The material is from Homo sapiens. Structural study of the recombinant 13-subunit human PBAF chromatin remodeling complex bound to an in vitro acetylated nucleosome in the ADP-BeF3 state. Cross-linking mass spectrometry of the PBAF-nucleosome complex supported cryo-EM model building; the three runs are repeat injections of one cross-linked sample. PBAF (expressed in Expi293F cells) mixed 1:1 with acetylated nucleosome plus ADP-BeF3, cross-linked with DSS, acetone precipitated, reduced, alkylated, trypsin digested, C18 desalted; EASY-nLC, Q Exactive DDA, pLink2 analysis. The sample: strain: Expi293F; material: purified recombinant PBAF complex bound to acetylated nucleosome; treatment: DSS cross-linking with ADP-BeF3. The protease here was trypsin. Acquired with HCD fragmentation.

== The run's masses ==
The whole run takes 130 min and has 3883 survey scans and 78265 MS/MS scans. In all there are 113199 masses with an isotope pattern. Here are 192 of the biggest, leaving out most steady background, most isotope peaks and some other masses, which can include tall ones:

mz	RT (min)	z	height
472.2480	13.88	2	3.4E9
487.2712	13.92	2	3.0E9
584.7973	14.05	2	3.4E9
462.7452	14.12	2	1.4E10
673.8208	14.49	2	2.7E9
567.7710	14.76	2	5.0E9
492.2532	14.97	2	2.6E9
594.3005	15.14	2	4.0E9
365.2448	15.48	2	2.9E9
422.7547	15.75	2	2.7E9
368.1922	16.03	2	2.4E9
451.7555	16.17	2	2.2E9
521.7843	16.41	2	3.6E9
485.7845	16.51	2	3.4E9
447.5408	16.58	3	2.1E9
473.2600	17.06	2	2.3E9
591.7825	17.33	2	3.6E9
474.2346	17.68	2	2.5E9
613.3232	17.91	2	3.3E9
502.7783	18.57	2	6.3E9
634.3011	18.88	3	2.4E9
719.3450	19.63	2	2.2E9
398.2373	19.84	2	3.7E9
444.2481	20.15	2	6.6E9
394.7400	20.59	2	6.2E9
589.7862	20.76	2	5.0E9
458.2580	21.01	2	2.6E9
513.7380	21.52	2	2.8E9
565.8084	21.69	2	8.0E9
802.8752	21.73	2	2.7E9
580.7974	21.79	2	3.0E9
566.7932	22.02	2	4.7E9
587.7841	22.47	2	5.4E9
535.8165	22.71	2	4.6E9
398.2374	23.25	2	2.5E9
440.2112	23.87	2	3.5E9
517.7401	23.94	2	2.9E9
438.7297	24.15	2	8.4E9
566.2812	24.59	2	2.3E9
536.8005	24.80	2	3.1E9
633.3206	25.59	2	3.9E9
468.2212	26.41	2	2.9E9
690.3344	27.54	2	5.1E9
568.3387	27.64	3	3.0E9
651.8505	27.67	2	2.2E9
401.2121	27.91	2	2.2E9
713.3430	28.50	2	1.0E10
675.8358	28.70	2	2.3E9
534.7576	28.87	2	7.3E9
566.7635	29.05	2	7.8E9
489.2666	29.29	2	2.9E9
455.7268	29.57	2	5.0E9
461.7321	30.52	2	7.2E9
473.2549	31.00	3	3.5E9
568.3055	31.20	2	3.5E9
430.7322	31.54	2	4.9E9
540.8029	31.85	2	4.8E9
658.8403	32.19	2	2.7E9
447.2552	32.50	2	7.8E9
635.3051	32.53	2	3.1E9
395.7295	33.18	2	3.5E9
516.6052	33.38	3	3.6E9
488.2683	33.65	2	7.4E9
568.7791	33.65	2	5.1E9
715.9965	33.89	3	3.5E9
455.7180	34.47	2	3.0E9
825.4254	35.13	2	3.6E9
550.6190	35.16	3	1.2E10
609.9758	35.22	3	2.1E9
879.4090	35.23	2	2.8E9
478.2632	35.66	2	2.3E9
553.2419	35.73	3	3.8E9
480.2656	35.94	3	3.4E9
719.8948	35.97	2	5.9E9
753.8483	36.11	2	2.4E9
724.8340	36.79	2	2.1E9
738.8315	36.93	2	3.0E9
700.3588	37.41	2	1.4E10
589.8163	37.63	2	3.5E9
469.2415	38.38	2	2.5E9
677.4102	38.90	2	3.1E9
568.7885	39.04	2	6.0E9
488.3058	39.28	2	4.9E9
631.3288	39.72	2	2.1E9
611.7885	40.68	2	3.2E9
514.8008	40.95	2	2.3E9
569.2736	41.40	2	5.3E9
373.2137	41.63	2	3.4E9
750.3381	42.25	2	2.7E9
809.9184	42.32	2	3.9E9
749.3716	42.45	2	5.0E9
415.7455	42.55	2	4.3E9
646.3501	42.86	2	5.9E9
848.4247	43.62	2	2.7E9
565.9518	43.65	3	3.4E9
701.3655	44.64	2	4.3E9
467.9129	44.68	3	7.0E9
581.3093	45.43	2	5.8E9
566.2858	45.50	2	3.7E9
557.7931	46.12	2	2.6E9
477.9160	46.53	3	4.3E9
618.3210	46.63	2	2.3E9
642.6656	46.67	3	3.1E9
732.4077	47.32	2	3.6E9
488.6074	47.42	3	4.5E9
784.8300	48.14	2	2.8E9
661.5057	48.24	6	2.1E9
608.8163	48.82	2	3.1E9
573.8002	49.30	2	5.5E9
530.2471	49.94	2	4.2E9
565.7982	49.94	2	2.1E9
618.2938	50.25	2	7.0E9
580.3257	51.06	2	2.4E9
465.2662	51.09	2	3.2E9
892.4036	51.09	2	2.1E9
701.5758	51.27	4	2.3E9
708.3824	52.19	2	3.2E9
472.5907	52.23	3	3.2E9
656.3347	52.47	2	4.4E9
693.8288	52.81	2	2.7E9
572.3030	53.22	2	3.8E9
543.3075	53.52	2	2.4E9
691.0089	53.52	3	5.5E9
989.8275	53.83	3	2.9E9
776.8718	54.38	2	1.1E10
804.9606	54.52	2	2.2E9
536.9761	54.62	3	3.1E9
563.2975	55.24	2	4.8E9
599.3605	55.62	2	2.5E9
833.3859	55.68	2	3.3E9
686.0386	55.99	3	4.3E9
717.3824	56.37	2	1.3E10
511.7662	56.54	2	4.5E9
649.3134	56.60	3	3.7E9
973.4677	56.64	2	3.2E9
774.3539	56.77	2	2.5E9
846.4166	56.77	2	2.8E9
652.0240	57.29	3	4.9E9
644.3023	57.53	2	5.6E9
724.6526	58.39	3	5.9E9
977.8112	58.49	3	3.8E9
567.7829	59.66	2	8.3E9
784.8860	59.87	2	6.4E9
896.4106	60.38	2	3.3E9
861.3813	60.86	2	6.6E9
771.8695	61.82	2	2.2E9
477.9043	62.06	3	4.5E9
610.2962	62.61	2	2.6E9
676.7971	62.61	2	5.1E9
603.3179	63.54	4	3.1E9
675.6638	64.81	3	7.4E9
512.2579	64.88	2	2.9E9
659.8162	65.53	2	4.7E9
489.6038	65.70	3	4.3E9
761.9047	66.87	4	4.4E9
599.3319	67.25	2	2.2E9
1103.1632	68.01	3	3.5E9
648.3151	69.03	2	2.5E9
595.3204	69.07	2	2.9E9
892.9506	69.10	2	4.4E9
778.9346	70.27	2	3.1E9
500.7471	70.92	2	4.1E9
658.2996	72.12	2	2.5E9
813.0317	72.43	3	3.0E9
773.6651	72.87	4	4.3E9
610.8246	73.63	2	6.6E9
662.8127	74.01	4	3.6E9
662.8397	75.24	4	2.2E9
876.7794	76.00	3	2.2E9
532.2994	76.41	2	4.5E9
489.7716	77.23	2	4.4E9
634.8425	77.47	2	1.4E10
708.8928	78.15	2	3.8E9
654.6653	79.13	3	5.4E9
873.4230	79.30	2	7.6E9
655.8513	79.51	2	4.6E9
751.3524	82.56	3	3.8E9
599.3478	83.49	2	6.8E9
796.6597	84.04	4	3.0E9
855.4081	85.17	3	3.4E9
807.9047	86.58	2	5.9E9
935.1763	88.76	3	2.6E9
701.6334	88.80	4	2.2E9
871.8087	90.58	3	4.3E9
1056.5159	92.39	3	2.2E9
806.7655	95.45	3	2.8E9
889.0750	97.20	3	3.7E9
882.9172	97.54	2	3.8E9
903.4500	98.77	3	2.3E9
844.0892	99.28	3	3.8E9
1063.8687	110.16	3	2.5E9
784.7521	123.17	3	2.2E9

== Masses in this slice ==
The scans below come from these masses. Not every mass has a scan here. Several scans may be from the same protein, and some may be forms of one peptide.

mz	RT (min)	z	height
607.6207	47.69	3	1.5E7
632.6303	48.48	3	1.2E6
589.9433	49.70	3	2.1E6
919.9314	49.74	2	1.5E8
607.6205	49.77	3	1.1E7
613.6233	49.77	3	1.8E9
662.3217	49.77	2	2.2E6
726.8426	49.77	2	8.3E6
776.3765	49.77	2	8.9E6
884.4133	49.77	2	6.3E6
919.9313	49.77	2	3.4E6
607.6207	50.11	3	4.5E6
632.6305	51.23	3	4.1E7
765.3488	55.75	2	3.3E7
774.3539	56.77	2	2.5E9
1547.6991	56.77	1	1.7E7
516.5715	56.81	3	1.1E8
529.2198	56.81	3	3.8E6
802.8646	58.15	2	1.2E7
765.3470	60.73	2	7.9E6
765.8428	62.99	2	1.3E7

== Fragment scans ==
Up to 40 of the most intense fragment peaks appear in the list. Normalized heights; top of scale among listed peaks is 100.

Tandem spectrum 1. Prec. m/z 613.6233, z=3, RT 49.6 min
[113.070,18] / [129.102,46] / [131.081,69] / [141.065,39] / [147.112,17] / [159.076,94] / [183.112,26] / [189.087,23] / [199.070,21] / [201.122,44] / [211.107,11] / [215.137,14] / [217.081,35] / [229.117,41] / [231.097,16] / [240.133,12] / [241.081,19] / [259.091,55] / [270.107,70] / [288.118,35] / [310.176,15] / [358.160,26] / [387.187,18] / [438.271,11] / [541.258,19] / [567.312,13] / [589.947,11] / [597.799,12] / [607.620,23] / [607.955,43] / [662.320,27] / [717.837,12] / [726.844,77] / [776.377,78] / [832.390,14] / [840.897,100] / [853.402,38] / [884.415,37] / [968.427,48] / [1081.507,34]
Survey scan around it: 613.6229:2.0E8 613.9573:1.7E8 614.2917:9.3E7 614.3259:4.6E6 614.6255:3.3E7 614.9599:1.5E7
Ion assignments: 129.102 is y1-H2O, 131.081 is a2, 141.065 is b2-H2O, 147.112 is y1, 159.076 is b2, 189.087 is internal SE-CO, 199.070 is internal SE-H2O, 201.122 is internal EV-CO, 211.107 is internal EV-H2O, 217.081 is internal SE, 229.117 is internal EV, 231.097 is internal EE-CO, 241.081 is internal EE-H2O, 259.091 is internal EE, 270.107 is b3-H2O, 288.118 is b3, 310.176 is y2, 358.160 is internal EVE, 387.187 is b4, 438.271 is y3, 541.258 is y9++, 567.312 is y4, 589.947 is y15+++, 597.799 is y10++, 607.620 is parent-H2O+++, 607.955 is parent-NH3+++, 662.320 is y11++, 717.837 is y12-H2O++, 726.844 is y12++, 776.377 is y13++, 832.390 is y14-NH3++, 840.897 is y14++, 853.402 is y7, 884.415 is y15++, 968.427 is y8, 1081.507 is y9
Best match: ASEVEEILDGNDEKYK [very strong]

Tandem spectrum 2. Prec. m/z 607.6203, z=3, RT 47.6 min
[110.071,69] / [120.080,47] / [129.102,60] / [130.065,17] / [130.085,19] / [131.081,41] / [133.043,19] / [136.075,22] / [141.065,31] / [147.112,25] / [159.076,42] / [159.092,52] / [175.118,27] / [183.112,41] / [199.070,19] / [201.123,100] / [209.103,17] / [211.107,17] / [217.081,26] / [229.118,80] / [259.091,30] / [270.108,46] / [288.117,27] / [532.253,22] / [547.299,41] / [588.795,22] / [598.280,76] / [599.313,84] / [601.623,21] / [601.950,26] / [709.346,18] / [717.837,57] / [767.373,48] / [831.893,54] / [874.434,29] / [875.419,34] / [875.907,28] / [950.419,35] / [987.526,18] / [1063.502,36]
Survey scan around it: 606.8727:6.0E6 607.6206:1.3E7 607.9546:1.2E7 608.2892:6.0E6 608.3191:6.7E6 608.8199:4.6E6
Ion assignments: 129.102 is y1-H2O, 130.085 is y1-NH3, 131.081 is a2, 136.075 is immonium Y, 141.065 is b2-H2O, 147.112 is y1, 159.076 is b2, 270.108 is b3-H2O, 288.117 is b3, 532.253 is y9++, 588.795 is y10++, 601.623 is parent-H2O+++, 601.950 is parent-NH3+++, 717.837 is y12++, 767.373 is y13++, 831.893 is y14++, 950.419 is y8, 1063.502 is y9
Best match: ASEVEEILD[Dehydrated]GNDEKYK [very weak]; else ASEVEEILDGND[Dehydrated]EKYK [very weak]; else ASEVEEILDGNDE[Dehydrated]KYK [very weak]

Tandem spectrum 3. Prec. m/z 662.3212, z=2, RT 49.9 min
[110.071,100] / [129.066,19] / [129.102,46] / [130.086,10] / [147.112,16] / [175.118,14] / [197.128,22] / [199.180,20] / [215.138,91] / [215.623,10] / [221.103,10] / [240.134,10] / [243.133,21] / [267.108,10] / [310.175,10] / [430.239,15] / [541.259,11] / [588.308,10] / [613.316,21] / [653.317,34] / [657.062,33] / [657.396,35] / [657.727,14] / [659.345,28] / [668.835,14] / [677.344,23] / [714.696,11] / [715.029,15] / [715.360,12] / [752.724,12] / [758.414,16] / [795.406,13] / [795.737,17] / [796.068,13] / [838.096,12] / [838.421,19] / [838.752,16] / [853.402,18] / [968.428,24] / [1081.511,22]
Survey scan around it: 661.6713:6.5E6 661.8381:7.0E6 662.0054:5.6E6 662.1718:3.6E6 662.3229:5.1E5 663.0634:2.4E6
Against scan 1, this peptide measures about 515.22 Da lighter. The two peak together, so the shorter may have broken off the longer in the ion source. Recurring here: scan 1's y1, y2, y7, y8, y9 and y9++.
Ion assignments: 129.102 is y1-H2O, 130.086 is y1-NH3, 147.112 is y1, 215.138 is a2, 243.133 is b2, 310.175 is y2, 541.259 is y9++, 653.317 is parent-H2O++, 853.402 is y7, 968.428 is y8, 1081.511 is y9
Best match: EILDGNDEKYK [very strong]

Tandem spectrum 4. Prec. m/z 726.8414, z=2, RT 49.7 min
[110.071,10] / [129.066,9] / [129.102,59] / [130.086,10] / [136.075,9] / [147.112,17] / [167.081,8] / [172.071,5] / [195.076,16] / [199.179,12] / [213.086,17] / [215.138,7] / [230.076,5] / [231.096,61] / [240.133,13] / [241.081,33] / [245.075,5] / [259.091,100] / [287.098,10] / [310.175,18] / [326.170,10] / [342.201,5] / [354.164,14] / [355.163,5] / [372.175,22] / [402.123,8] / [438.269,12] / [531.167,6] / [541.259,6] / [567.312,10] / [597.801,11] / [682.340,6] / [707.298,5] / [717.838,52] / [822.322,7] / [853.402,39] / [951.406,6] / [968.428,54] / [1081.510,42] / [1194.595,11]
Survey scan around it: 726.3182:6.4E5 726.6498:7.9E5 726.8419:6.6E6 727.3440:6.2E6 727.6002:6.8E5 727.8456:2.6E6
Against scan 3, the neutral mass is about 129.04 Da heavier. The two peak together, so the shorter may have broken off the longer in the ion source. Recurring here: scan 3's y1, y2, y7, y8, y9 and y9++. Shifted by that mass: that scan's b2 to 372.175 (b3 here).
Ion assignments: 129.102 is y1-H2O, 130.086 is y1-NH3, 136.075 is immonium Y, 147.112 is y1, 172.071 is internal GN, 230.076 is internal ND, 231.096 is a2, 241.081 is b2-H2O, 245.075 is internal DE, 259.091 is b2, 287.098 is internal DGN, 310.175 is y2, 342.201 is internal ILD, 354.164 is b3-H2O, 372.175 is b3, 402.123 is internal DGND, 438.269 is y3, 541.259 is y9++, 567.312 is y4, 597.801 is y10++, 682.340 is y5, 717.838 is parent-H2O++, 853.402 is y7, 951.406 is y8-NH3, 968.428 is y8, 1081.510 is y9, 1194.595 is y10
Best match: EEILDGNDEKYK [very strong]

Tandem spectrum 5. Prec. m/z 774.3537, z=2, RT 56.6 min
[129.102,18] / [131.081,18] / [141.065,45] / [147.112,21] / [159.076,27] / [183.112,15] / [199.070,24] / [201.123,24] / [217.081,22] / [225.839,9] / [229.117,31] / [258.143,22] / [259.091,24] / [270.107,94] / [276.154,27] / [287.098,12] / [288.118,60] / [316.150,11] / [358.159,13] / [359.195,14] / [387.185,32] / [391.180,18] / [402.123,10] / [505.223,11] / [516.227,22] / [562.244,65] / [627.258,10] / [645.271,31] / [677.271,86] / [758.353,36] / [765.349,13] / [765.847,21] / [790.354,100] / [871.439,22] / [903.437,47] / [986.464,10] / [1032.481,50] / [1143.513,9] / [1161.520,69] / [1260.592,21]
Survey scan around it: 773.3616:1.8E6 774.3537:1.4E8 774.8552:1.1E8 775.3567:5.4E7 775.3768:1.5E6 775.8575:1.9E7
Against scan 1, the neutral mass is about 291.16 Da lighter. Recurring here: that scan's b2, b3, b4 and y1. Moved by the same mass: scan 1's y4 to 276.154 (y2 here), y7 to 562.244 (y5 here), y8 to 677.271 (y6 here), y9 to 790.354 (y7 here).
Ion assignments: 129.102 is y1-H2O, 131.081 is a2, 141.065 is b2-H2O, 147.112 is y1, 159.076 is b2, 199.070 is internal SE-H2O, 201.123 is internal EV-CO, 217.081 is internal SE, 229.117 is internal EV, 258.143 is y2-H2O, 259.091 is internal EE, 270.107 is b3-H2O, 276.154 is y2, 287.098 is internal DGN, 288.118 is b3, 316.150 is internal SEV, 358.159 is internal EVE, 387.185 is b4, 391.180 is y3, 402.123 is internal DGND, 505.223 is y4, 516.227 is b5, 562.244 is y5, 627.258 is b6-H2O, 645.271 is b6, 677.271 is y6, 758.353 is b7, 765.349 is parent-H2O++, 765.847 is parent-NH3++, 790.354 is y7, 871.439 is b8, 903.437 is y8, 986.464 is b9, 1032.481 is y9, 1143.513 is y10-H2O, 1161.520 is y10, 1260.592 is y11
Best match: ASEVEEILDGNDEK [very strong]

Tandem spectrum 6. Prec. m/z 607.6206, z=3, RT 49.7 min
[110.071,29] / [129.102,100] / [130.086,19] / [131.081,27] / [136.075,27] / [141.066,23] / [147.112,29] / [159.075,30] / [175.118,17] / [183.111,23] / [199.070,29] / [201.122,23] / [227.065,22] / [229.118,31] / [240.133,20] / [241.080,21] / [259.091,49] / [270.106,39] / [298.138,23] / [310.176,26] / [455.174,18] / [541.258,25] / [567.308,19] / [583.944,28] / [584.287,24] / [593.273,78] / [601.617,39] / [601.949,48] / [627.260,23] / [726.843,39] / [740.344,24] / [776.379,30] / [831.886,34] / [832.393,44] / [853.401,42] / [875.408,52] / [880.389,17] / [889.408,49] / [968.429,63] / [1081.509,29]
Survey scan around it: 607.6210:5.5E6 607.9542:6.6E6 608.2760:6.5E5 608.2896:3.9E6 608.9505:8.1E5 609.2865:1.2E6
Against scan 1, the neutral mass is about 18.01 Da lighter. Shared peaks include that scan's y2, y4, y7, y8, y9, y9++, y12++ and y13++. Shifted by that mass, divided by the ion's charge: that scan's b3 to 270.106, y14++ to 831.886, y15++ to 875.408, y15+++ to 583.944.
Ion assignments: 129.102 is y1-H2O, 130.086 is y1-NH3, 131.081 is a2, 136.075 is immonium Y, 141.066 is b2-H2O, 147.112 is y1, 159.075 is b2, 199.070 is internal SE[Dehydrated], 201.122 is internal VE-CO, 229.118 is internal VE, 241.080 is internal EE-H2O, 259.091 is internal EE, 270.106 is b3, 298.138 is internal SE[Dehydrated]V, 310.176 is y2, 541.258 is y9++, 567.308 is y4, 583.944 is y15+++, 601.617 is parent-H2O+++, 601.949 is parent-NH3+++, 627.260 is b6, 726.843 is y12++, 740.344 is b7, 776.379 is y13++, 831.886 is y14++, 832.393 is y14++ M+1, 853.401 is y7, 875.408 is y15++, 968.429 is y8, 1081.509 is y9
Best match: ASE[Dehydrated]VEEILDGNDEKYK [moderate]; else AS[Dehydrated]EVEEILDGNDEKYK [very weak]

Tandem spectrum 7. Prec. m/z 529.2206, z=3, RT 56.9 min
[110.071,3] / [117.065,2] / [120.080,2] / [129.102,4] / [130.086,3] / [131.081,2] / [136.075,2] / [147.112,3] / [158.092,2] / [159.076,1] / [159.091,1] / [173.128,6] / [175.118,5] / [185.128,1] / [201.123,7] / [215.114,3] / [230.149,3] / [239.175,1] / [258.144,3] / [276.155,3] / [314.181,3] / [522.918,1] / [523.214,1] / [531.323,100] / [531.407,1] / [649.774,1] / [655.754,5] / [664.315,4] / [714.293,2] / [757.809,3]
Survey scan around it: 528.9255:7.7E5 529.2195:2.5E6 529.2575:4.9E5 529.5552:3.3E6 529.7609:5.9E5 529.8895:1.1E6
Ion assignments: 129.102 is y1-H2O, 130.086 is y1-NH3, 131.081 is a2, 147.112 is y1, 159.076 is b2, 258.144 is y2-H2O, 276.155 is y2, 523.214 is parent-H2O+++, 649.774 is y11++, 714.293 is y12++, 757.809 is y13++
Best match: ASEVEEILDGNDEK + a calcium ion in place of two protons (+37.947 Da) (site open) [weak]

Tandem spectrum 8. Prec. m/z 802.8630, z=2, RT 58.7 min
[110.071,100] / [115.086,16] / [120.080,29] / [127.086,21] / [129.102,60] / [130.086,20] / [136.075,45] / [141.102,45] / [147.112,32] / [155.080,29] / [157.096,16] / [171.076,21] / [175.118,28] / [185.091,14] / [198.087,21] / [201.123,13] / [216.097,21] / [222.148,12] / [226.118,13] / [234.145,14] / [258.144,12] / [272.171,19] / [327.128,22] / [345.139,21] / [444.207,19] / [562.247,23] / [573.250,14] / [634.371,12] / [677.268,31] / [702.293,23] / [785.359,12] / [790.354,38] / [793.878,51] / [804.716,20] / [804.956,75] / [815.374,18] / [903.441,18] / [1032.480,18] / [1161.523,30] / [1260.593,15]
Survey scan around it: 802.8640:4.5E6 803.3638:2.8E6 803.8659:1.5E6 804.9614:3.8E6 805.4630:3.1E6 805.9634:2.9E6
Relative to scan 5, the neutral mass is about 57.02 Da heavier. Recurring here: scan 5's y1, y5, y6, y7, y8, y9, y10 and y11. Moved by the same mass: scan 5's b2 to 216.097, b3 to 345.139, b4 to 444.207, b5 to 573.250, b6 to 702.293.
Ion assignments: 129.102 is y1-H2O, 130.086 is y1-NH3, 147.112 is y1, 198.087 is b2-H2O, 216.097 is b2, 258.144 is y2-H2O, 327.128 is b3-H2O, 345.139 is b3, 444.207 is b4, 562.247 is y5, 573.250 is b5, 677.268 is y6, 702.293 is b6, 790.354 is y7, 815.374 is b7, 903.441 is y8, 1032.480 is y9, 1161.523 is y10, 1260.593 is y11
Best match: [Carbamidomethyl]-ASEVEEILDGNDEK [moderate]

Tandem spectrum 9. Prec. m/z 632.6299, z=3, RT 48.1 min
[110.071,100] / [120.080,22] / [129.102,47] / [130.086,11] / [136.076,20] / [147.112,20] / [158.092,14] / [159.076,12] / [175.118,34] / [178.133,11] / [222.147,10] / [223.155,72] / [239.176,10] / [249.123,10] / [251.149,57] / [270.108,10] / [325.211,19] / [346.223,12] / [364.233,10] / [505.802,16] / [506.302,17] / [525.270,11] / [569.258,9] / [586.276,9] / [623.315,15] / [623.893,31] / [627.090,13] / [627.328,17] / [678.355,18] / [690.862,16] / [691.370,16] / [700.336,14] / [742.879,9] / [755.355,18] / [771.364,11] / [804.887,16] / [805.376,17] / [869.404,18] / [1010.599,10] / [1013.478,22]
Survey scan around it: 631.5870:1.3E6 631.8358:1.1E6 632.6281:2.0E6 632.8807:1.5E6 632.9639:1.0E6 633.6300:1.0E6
Ion assignments: 129.102 is y1-H2O, 130.086 is y1-NH3, 136.076 is immonium Y, 147.112 is y1, 159.076 is b2, 270.108 is b3-H2O, 755.355 is y12++, 804.887 is y13++, 869.404 is y14++
Best match: ASEVEEILDGNDEK[Carbamidomethyl]YK [very weak]; else ASEVEEILDGNDE[Carbamidomethyl]KYK [very weak]; else ASEVEE[Carbamidomethyl]ILDGNDEKYK [very weak]; else ASEVE[Carbamidomethyl]EILDGNDEKYK [very weak]

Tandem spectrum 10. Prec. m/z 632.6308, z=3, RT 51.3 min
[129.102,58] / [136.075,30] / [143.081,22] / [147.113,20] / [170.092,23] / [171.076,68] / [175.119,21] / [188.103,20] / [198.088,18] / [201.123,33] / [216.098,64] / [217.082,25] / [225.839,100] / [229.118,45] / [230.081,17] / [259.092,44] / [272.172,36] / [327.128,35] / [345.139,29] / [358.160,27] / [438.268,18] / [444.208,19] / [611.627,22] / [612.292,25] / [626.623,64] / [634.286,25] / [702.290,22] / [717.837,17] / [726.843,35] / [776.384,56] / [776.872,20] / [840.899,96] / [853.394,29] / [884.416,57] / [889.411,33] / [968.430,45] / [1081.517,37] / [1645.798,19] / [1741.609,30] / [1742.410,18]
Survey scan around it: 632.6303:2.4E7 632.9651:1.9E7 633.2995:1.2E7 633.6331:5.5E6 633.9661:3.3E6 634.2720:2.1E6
Compared with scan 1, this peptide measures about 57.02 Da heavier. The peaks in common include that scan's y3, y7, y8, y9, y12++, y13++, y14++ and y15++. Moved by the same mass: scan 1's b2 to 216.098, b3 to 345.139, b4 to 444.208.
Ion assignments: 129.102 is y1-H2O, 136.075 is immonium Y, 147.113 is y1, 188.103 is a2, 198.088 is b2-H2O, 201.123 is internal EV-CO, 216.098 is b2, 217.082 is internal SE, 229.118 is internal EV, 259.092 is internal EE, 327.128 is b3-H2O, 345.139 is b3, 358.160 is internal EVE, 438.268 is y3, 444.208 is b4, 626.623 is parent-H2O+++, 702.290 is b6, 717.837 is y12-H2O++, 726.843 is y12++, 776.384 is y13++, 840.899 is y14++, 853.394 is y7, 884.416 is y15++, 968.430 is y8, 1081.517 is y9
Best match: [Carbamidomethyl]-ASEVEEILDGNDEKYK [strong]

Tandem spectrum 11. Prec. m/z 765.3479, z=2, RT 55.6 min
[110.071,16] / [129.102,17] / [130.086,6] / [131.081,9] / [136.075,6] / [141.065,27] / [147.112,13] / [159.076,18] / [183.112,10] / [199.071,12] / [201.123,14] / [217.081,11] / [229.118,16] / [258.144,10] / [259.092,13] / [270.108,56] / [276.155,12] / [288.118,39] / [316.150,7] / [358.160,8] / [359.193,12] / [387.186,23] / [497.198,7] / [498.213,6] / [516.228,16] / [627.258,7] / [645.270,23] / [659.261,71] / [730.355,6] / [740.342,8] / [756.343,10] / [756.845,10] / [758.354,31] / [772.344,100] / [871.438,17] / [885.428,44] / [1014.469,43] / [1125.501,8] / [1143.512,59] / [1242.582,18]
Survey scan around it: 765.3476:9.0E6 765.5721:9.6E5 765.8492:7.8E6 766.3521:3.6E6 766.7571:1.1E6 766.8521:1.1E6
Ion assignments: 129.102 is y1-H2O, 130.086 is y1-NH3, 131.081 is a2, 141.065 is b2-H2O, 147.112 is y1, 159.076 is b2, 199.071 is internal SE-H2O, 201.123 is internal EV-CO, 217.081 is internal SE, 229.118 is internal EV, 258.144 is y2-H2O, 259.092 is internal EE, 270.108 is b3-H2O, 276.155 is y2, 288.118 is b3, 316.150 is internal SEV, 358.160 is internal EVE, 359.193 is a4, 387.186 is b4, 498.213 is b5-H2O, 516.228 is b5, 627.258 is b6-H2O, 645.270 is b6, 659.261 is y6, 730.355 is a7, 740.342 is b7-H2O, 756.343 is parent-H2O++, 756.845 is parent-H2O++ M+1, 758.354 is b7, 772.344 is y7, 871.438 is b8, 885.428 is y8, 1014.469 is y9, 1125.501 is y10-H2O, 1143.512 is y10, 1242.582 is y11
Best match: ASEVEEILD[Dehydrated]GNDEK [weak]; else ASEVEEILDGND[Dehydrated]EK [weak]

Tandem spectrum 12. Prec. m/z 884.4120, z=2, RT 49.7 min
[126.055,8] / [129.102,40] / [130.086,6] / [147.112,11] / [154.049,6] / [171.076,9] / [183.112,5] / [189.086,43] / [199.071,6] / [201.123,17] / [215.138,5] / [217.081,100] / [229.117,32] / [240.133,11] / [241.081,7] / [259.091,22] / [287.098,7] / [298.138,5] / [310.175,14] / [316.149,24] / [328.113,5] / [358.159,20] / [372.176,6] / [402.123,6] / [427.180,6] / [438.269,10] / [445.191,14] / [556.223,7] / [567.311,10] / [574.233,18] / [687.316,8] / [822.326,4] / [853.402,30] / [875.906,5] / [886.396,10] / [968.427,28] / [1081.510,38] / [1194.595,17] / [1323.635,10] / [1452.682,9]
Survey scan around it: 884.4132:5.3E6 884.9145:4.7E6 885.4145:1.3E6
Against scan 1, this peptide measures about 71.04 Da lighter. The two peak together, so the shorter may have broken off the longer in the ion source. The peaks in common include that scan's y1, y2, y3, y4, y7, y8 and y9. Moved by the same mass: that scan's b3 to 217.081 (b2 here), b4 to 316.149 (b3 here).
Ion assignments: 129.102 is y1-H2O, 130.086 is y1-NH3, 147.112 is y1, 189.086 is a2, 199.071 is b2-H2O, 201.123 is internal EV-CO, 217.081 is b2, 229.117 is internal EV, 241.081 is internal EE-H2O, 259.091 is internal EE, 287.098 is internal DGN, 298.138 is b3-H2O, 310.175 is y2, 316.149 is b3, 358.159 is internal EVE, 372.176 is internal EEI, 402.123 is internal DGND, 427.180 is b4-H2O, 438.269 is y3, 445.191 is b4, 556.223 is b5-H2O, 567.311 is y4, 574.233 is b5, 687.316 is b6, 853.402 is y7, 875.906 is parent-NH3++, 968.427 is y8, 1081.510 is y9, 1194.595 is y10, 1323.635 is y11, 1452.682 is y12
Best match: SEVEEILDGNDEKYK [very strong]

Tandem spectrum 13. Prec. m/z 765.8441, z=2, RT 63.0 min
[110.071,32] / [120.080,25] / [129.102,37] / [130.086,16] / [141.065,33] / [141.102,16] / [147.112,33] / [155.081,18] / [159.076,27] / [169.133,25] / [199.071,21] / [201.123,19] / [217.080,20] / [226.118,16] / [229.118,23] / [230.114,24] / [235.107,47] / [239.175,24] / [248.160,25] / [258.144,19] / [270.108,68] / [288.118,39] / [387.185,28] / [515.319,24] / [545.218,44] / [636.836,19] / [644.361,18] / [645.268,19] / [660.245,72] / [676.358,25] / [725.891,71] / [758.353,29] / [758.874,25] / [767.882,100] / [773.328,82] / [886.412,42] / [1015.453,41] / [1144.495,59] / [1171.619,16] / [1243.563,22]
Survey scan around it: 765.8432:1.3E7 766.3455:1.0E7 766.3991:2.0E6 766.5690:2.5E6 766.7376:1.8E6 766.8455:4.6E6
Ion assignments: 129.102 is y1-H2O, 130.086 is y1-NH3, 141.065 is b2-H2O, 147.112 is y1, 159.076 is b2, 199.071 is internal SE-H2O, 201.123 is internal EV-CO, 217.080 is internal SE, 229.118 is internal EV, 258.144 is y2-H2O, 270.108 is b3-H2O, 288.118 is b3, 387.185 is b4, 545.218 is y5, 645.268 is b6, 660.245 is y6, 758.353 is b7, 773.328 is y7, 886.412 is y8, 1015.453 is y9, 1144.495 is y10, 1243.563 is y11
Best match: ASEVEEILDGN[Ammonia-loss]DEK [weak]

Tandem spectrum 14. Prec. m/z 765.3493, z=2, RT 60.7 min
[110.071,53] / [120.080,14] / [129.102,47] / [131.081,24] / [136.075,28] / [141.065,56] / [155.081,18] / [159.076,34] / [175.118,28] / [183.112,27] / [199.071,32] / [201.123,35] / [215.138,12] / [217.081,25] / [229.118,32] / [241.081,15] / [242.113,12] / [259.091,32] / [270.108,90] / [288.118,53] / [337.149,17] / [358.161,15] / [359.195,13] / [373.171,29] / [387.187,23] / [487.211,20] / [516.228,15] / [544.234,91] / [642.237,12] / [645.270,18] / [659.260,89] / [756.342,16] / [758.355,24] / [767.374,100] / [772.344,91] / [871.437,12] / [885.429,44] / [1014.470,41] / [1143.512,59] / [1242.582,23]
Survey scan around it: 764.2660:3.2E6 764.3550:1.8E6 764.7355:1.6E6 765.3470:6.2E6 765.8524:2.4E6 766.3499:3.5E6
Compared with scan 5, this peptide measures about 18.01 Da lighter. Shared peaks include that scan's b2, b3, b4, b5, b6, b7 and b8. Shifted by that mass: scan 5's y3 to 373.171, y4 to 487.211, y5 to 544.234, y6 to 659.260, y7 to 772.344.
Ion assignments: 129.102 is y1-H2O, 131.081 is a2, 141.065 is b2-H2O, 159.076 is b2, 199.071 is internal SE-H2O, 201.123 is internal EV-CO, 217.081 is internal SE, 229.118 is internal EV, 241.081 is internal EE-H2O, 259.091 is internal EE, 270.108 is b3-H2O, 288.118 is b3, 358.161 is internal EVE, 373.171 is y3, 387.187 is b4, 487.211 is y4, 516.228 is b5, 544.234 is y5, 642.237 is y6-NH3, 645.270 is b6, 659.260 is y6, 756.342 is parent-H2O++, 758.355 is b7, 772.344 is y7, 871.437 is b8, 885.429 is y8, 1014.470 is y9, 1143.512 is y10, 1242.582 is y11
Best match: ASEVEEILDGND[Dehydrated]EK [weak]; else ASEVEEILDGNDE[Dehydrated]K [very weak]

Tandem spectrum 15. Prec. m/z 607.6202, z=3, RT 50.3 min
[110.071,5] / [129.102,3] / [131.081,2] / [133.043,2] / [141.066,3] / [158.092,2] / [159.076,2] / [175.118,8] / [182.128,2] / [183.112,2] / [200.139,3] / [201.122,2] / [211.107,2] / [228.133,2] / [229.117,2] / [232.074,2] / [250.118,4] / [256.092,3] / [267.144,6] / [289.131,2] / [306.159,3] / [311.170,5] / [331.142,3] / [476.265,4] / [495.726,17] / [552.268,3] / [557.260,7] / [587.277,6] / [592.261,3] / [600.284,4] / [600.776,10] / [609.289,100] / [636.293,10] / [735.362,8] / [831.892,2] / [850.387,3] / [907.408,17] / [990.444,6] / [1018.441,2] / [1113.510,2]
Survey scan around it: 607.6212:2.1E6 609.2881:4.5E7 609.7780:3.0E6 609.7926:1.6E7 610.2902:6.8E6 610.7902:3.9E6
Ion assignments: no ion series assigned
Best match: unassigned

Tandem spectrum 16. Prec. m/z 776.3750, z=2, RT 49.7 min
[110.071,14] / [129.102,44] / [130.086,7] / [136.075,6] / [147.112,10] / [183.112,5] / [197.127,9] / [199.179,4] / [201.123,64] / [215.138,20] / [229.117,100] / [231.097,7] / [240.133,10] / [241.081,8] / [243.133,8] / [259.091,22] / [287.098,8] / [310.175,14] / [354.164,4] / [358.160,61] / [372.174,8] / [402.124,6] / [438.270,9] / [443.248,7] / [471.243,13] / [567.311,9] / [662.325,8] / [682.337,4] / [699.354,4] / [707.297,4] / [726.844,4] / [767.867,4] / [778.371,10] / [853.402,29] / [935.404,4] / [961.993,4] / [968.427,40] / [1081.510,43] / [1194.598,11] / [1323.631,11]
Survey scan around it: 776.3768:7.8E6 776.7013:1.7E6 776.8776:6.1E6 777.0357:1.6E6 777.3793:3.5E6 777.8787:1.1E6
Compared with scan 4, the neutral mass is about 99.07 Da heavier. The two peak together, so the shorter may have broken off the longer in the ion source. The peaks in common include scan 4's y2, y3, y4, y5, y7, y8, y9 and y10. Moved by the same mass: that scan's b2 to 358.160 (b3 here), b3 to 471.243 (b4 here).
Ion assignments: 129.102 is y1-H2O, 130.086 is y1-NH3, 136.075 is immonium Y, 147.112 is y1, 201.123 is a2, 215.138 is internal EI-CO, 229.117 is b2, 231.097 is internal EE-CO, 241.081 is internal EE-H2O, 243.133 is internal EI, 259.091 is internal EE, 287.098 is internal DGN, 310.175 is y2, 354.164 is internal EEI-H2O, 358.160 is b3, 372.174 is internal EEI, 402.124 is internal DGND, 438.270 is y3, 443.248 is a4, 471.243 is b4, 567.311 is y4, 662.325 is y11++, 682.337 is y5, 699.354 is b6, 726.844 is y12++, 767.867 is parent-NH3++, 778.371 is y6-H2O, 853.402 is y7, 968.427 is y8, 1081.510 is y9, 1194.598 is y10, 1323.631 is y11
Best match: VEEILDGNDEKYK [very strong]

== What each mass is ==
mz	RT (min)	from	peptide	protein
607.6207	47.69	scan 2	ASEVEEILD[Dehydrated]GNDEKYK (site uncertain)	SMARCB1
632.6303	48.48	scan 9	ASEVEEILDGNDEK[Carbamidomethyl]YK (only a guess)	SMARCB1, if the peptide is right
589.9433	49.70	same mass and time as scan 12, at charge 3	SEVEEILDGNDEKYK	SMARCB1
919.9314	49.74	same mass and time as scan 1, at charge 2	ASEVEEILDGNDEKYK	SMARCB1
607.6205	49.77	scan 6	ASE[Dehydrated]VEEILDGNDEKYK (site uncertain)	SMARCB1
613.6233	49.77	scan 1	ASEVEEILDGNDEKYK	SMARCB1
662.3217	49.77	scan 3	EILDGNDEKYK	SMARCB1
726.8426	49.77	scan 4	EEILDGNDEKYK	SMARCB1
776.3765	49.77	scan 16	VEEILDGNDEKYK	SMARCB1
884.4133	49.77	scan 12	SEVEEILDGNDEKYK	SMARCB1
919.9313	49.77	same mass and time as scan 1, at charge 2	ASEVEEILDGNDEKYK	SMARCB1
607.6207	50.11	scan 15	unknown	-
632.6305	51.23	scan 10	[Carbamidomethyl]-ASEVEEILDGNDEKYK	SMARCB1
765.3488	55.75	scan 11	ASEVEEILD[Dehydrated]GNDEK (site uncertain)	SMARCB1
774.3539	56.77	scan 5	ASEVEEILDGNDEK	SMARCB1
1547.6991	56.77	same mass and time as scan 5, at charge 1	ASEVEEILDGNDEK	SMARCB1
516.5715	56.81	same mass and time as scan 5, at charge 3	ASEVEEILDGNDEK	SMARCB1
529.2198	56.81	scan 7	ASEVEEILDGNDEK with a calcium ion in place of two protons (+37.947 Da) (unlocalised) (only a guess)	SMARCB1, if the peptide is right
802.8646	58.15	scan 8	[Carbamidomethyl]-ASEVEEILDGNDEK (uncertain)	SMARCB1, if the peptide is right
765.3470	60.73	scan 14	ASEVEEILDGND[Dehydrated]EK (site uncertain)	SMARCB1
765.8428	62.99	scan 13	ASEVEEILDGN[Ammonia-loss]DEK (only a guess)	SMARCB1, if the peptide is right

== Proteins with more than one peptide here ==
- Scans 1, 2, 3, 4, 5, 6, 10, 11, 12, 14 and 16: 6 peptides of SWI/SNF-related matrix-associated actin-dependent regulator of chromatin subfamily B member 1 (SMARCB1, Q12824). These scans cover residues 93-108 of its 385 residues. Scans 7, 8, 9 and 13 may belong here too.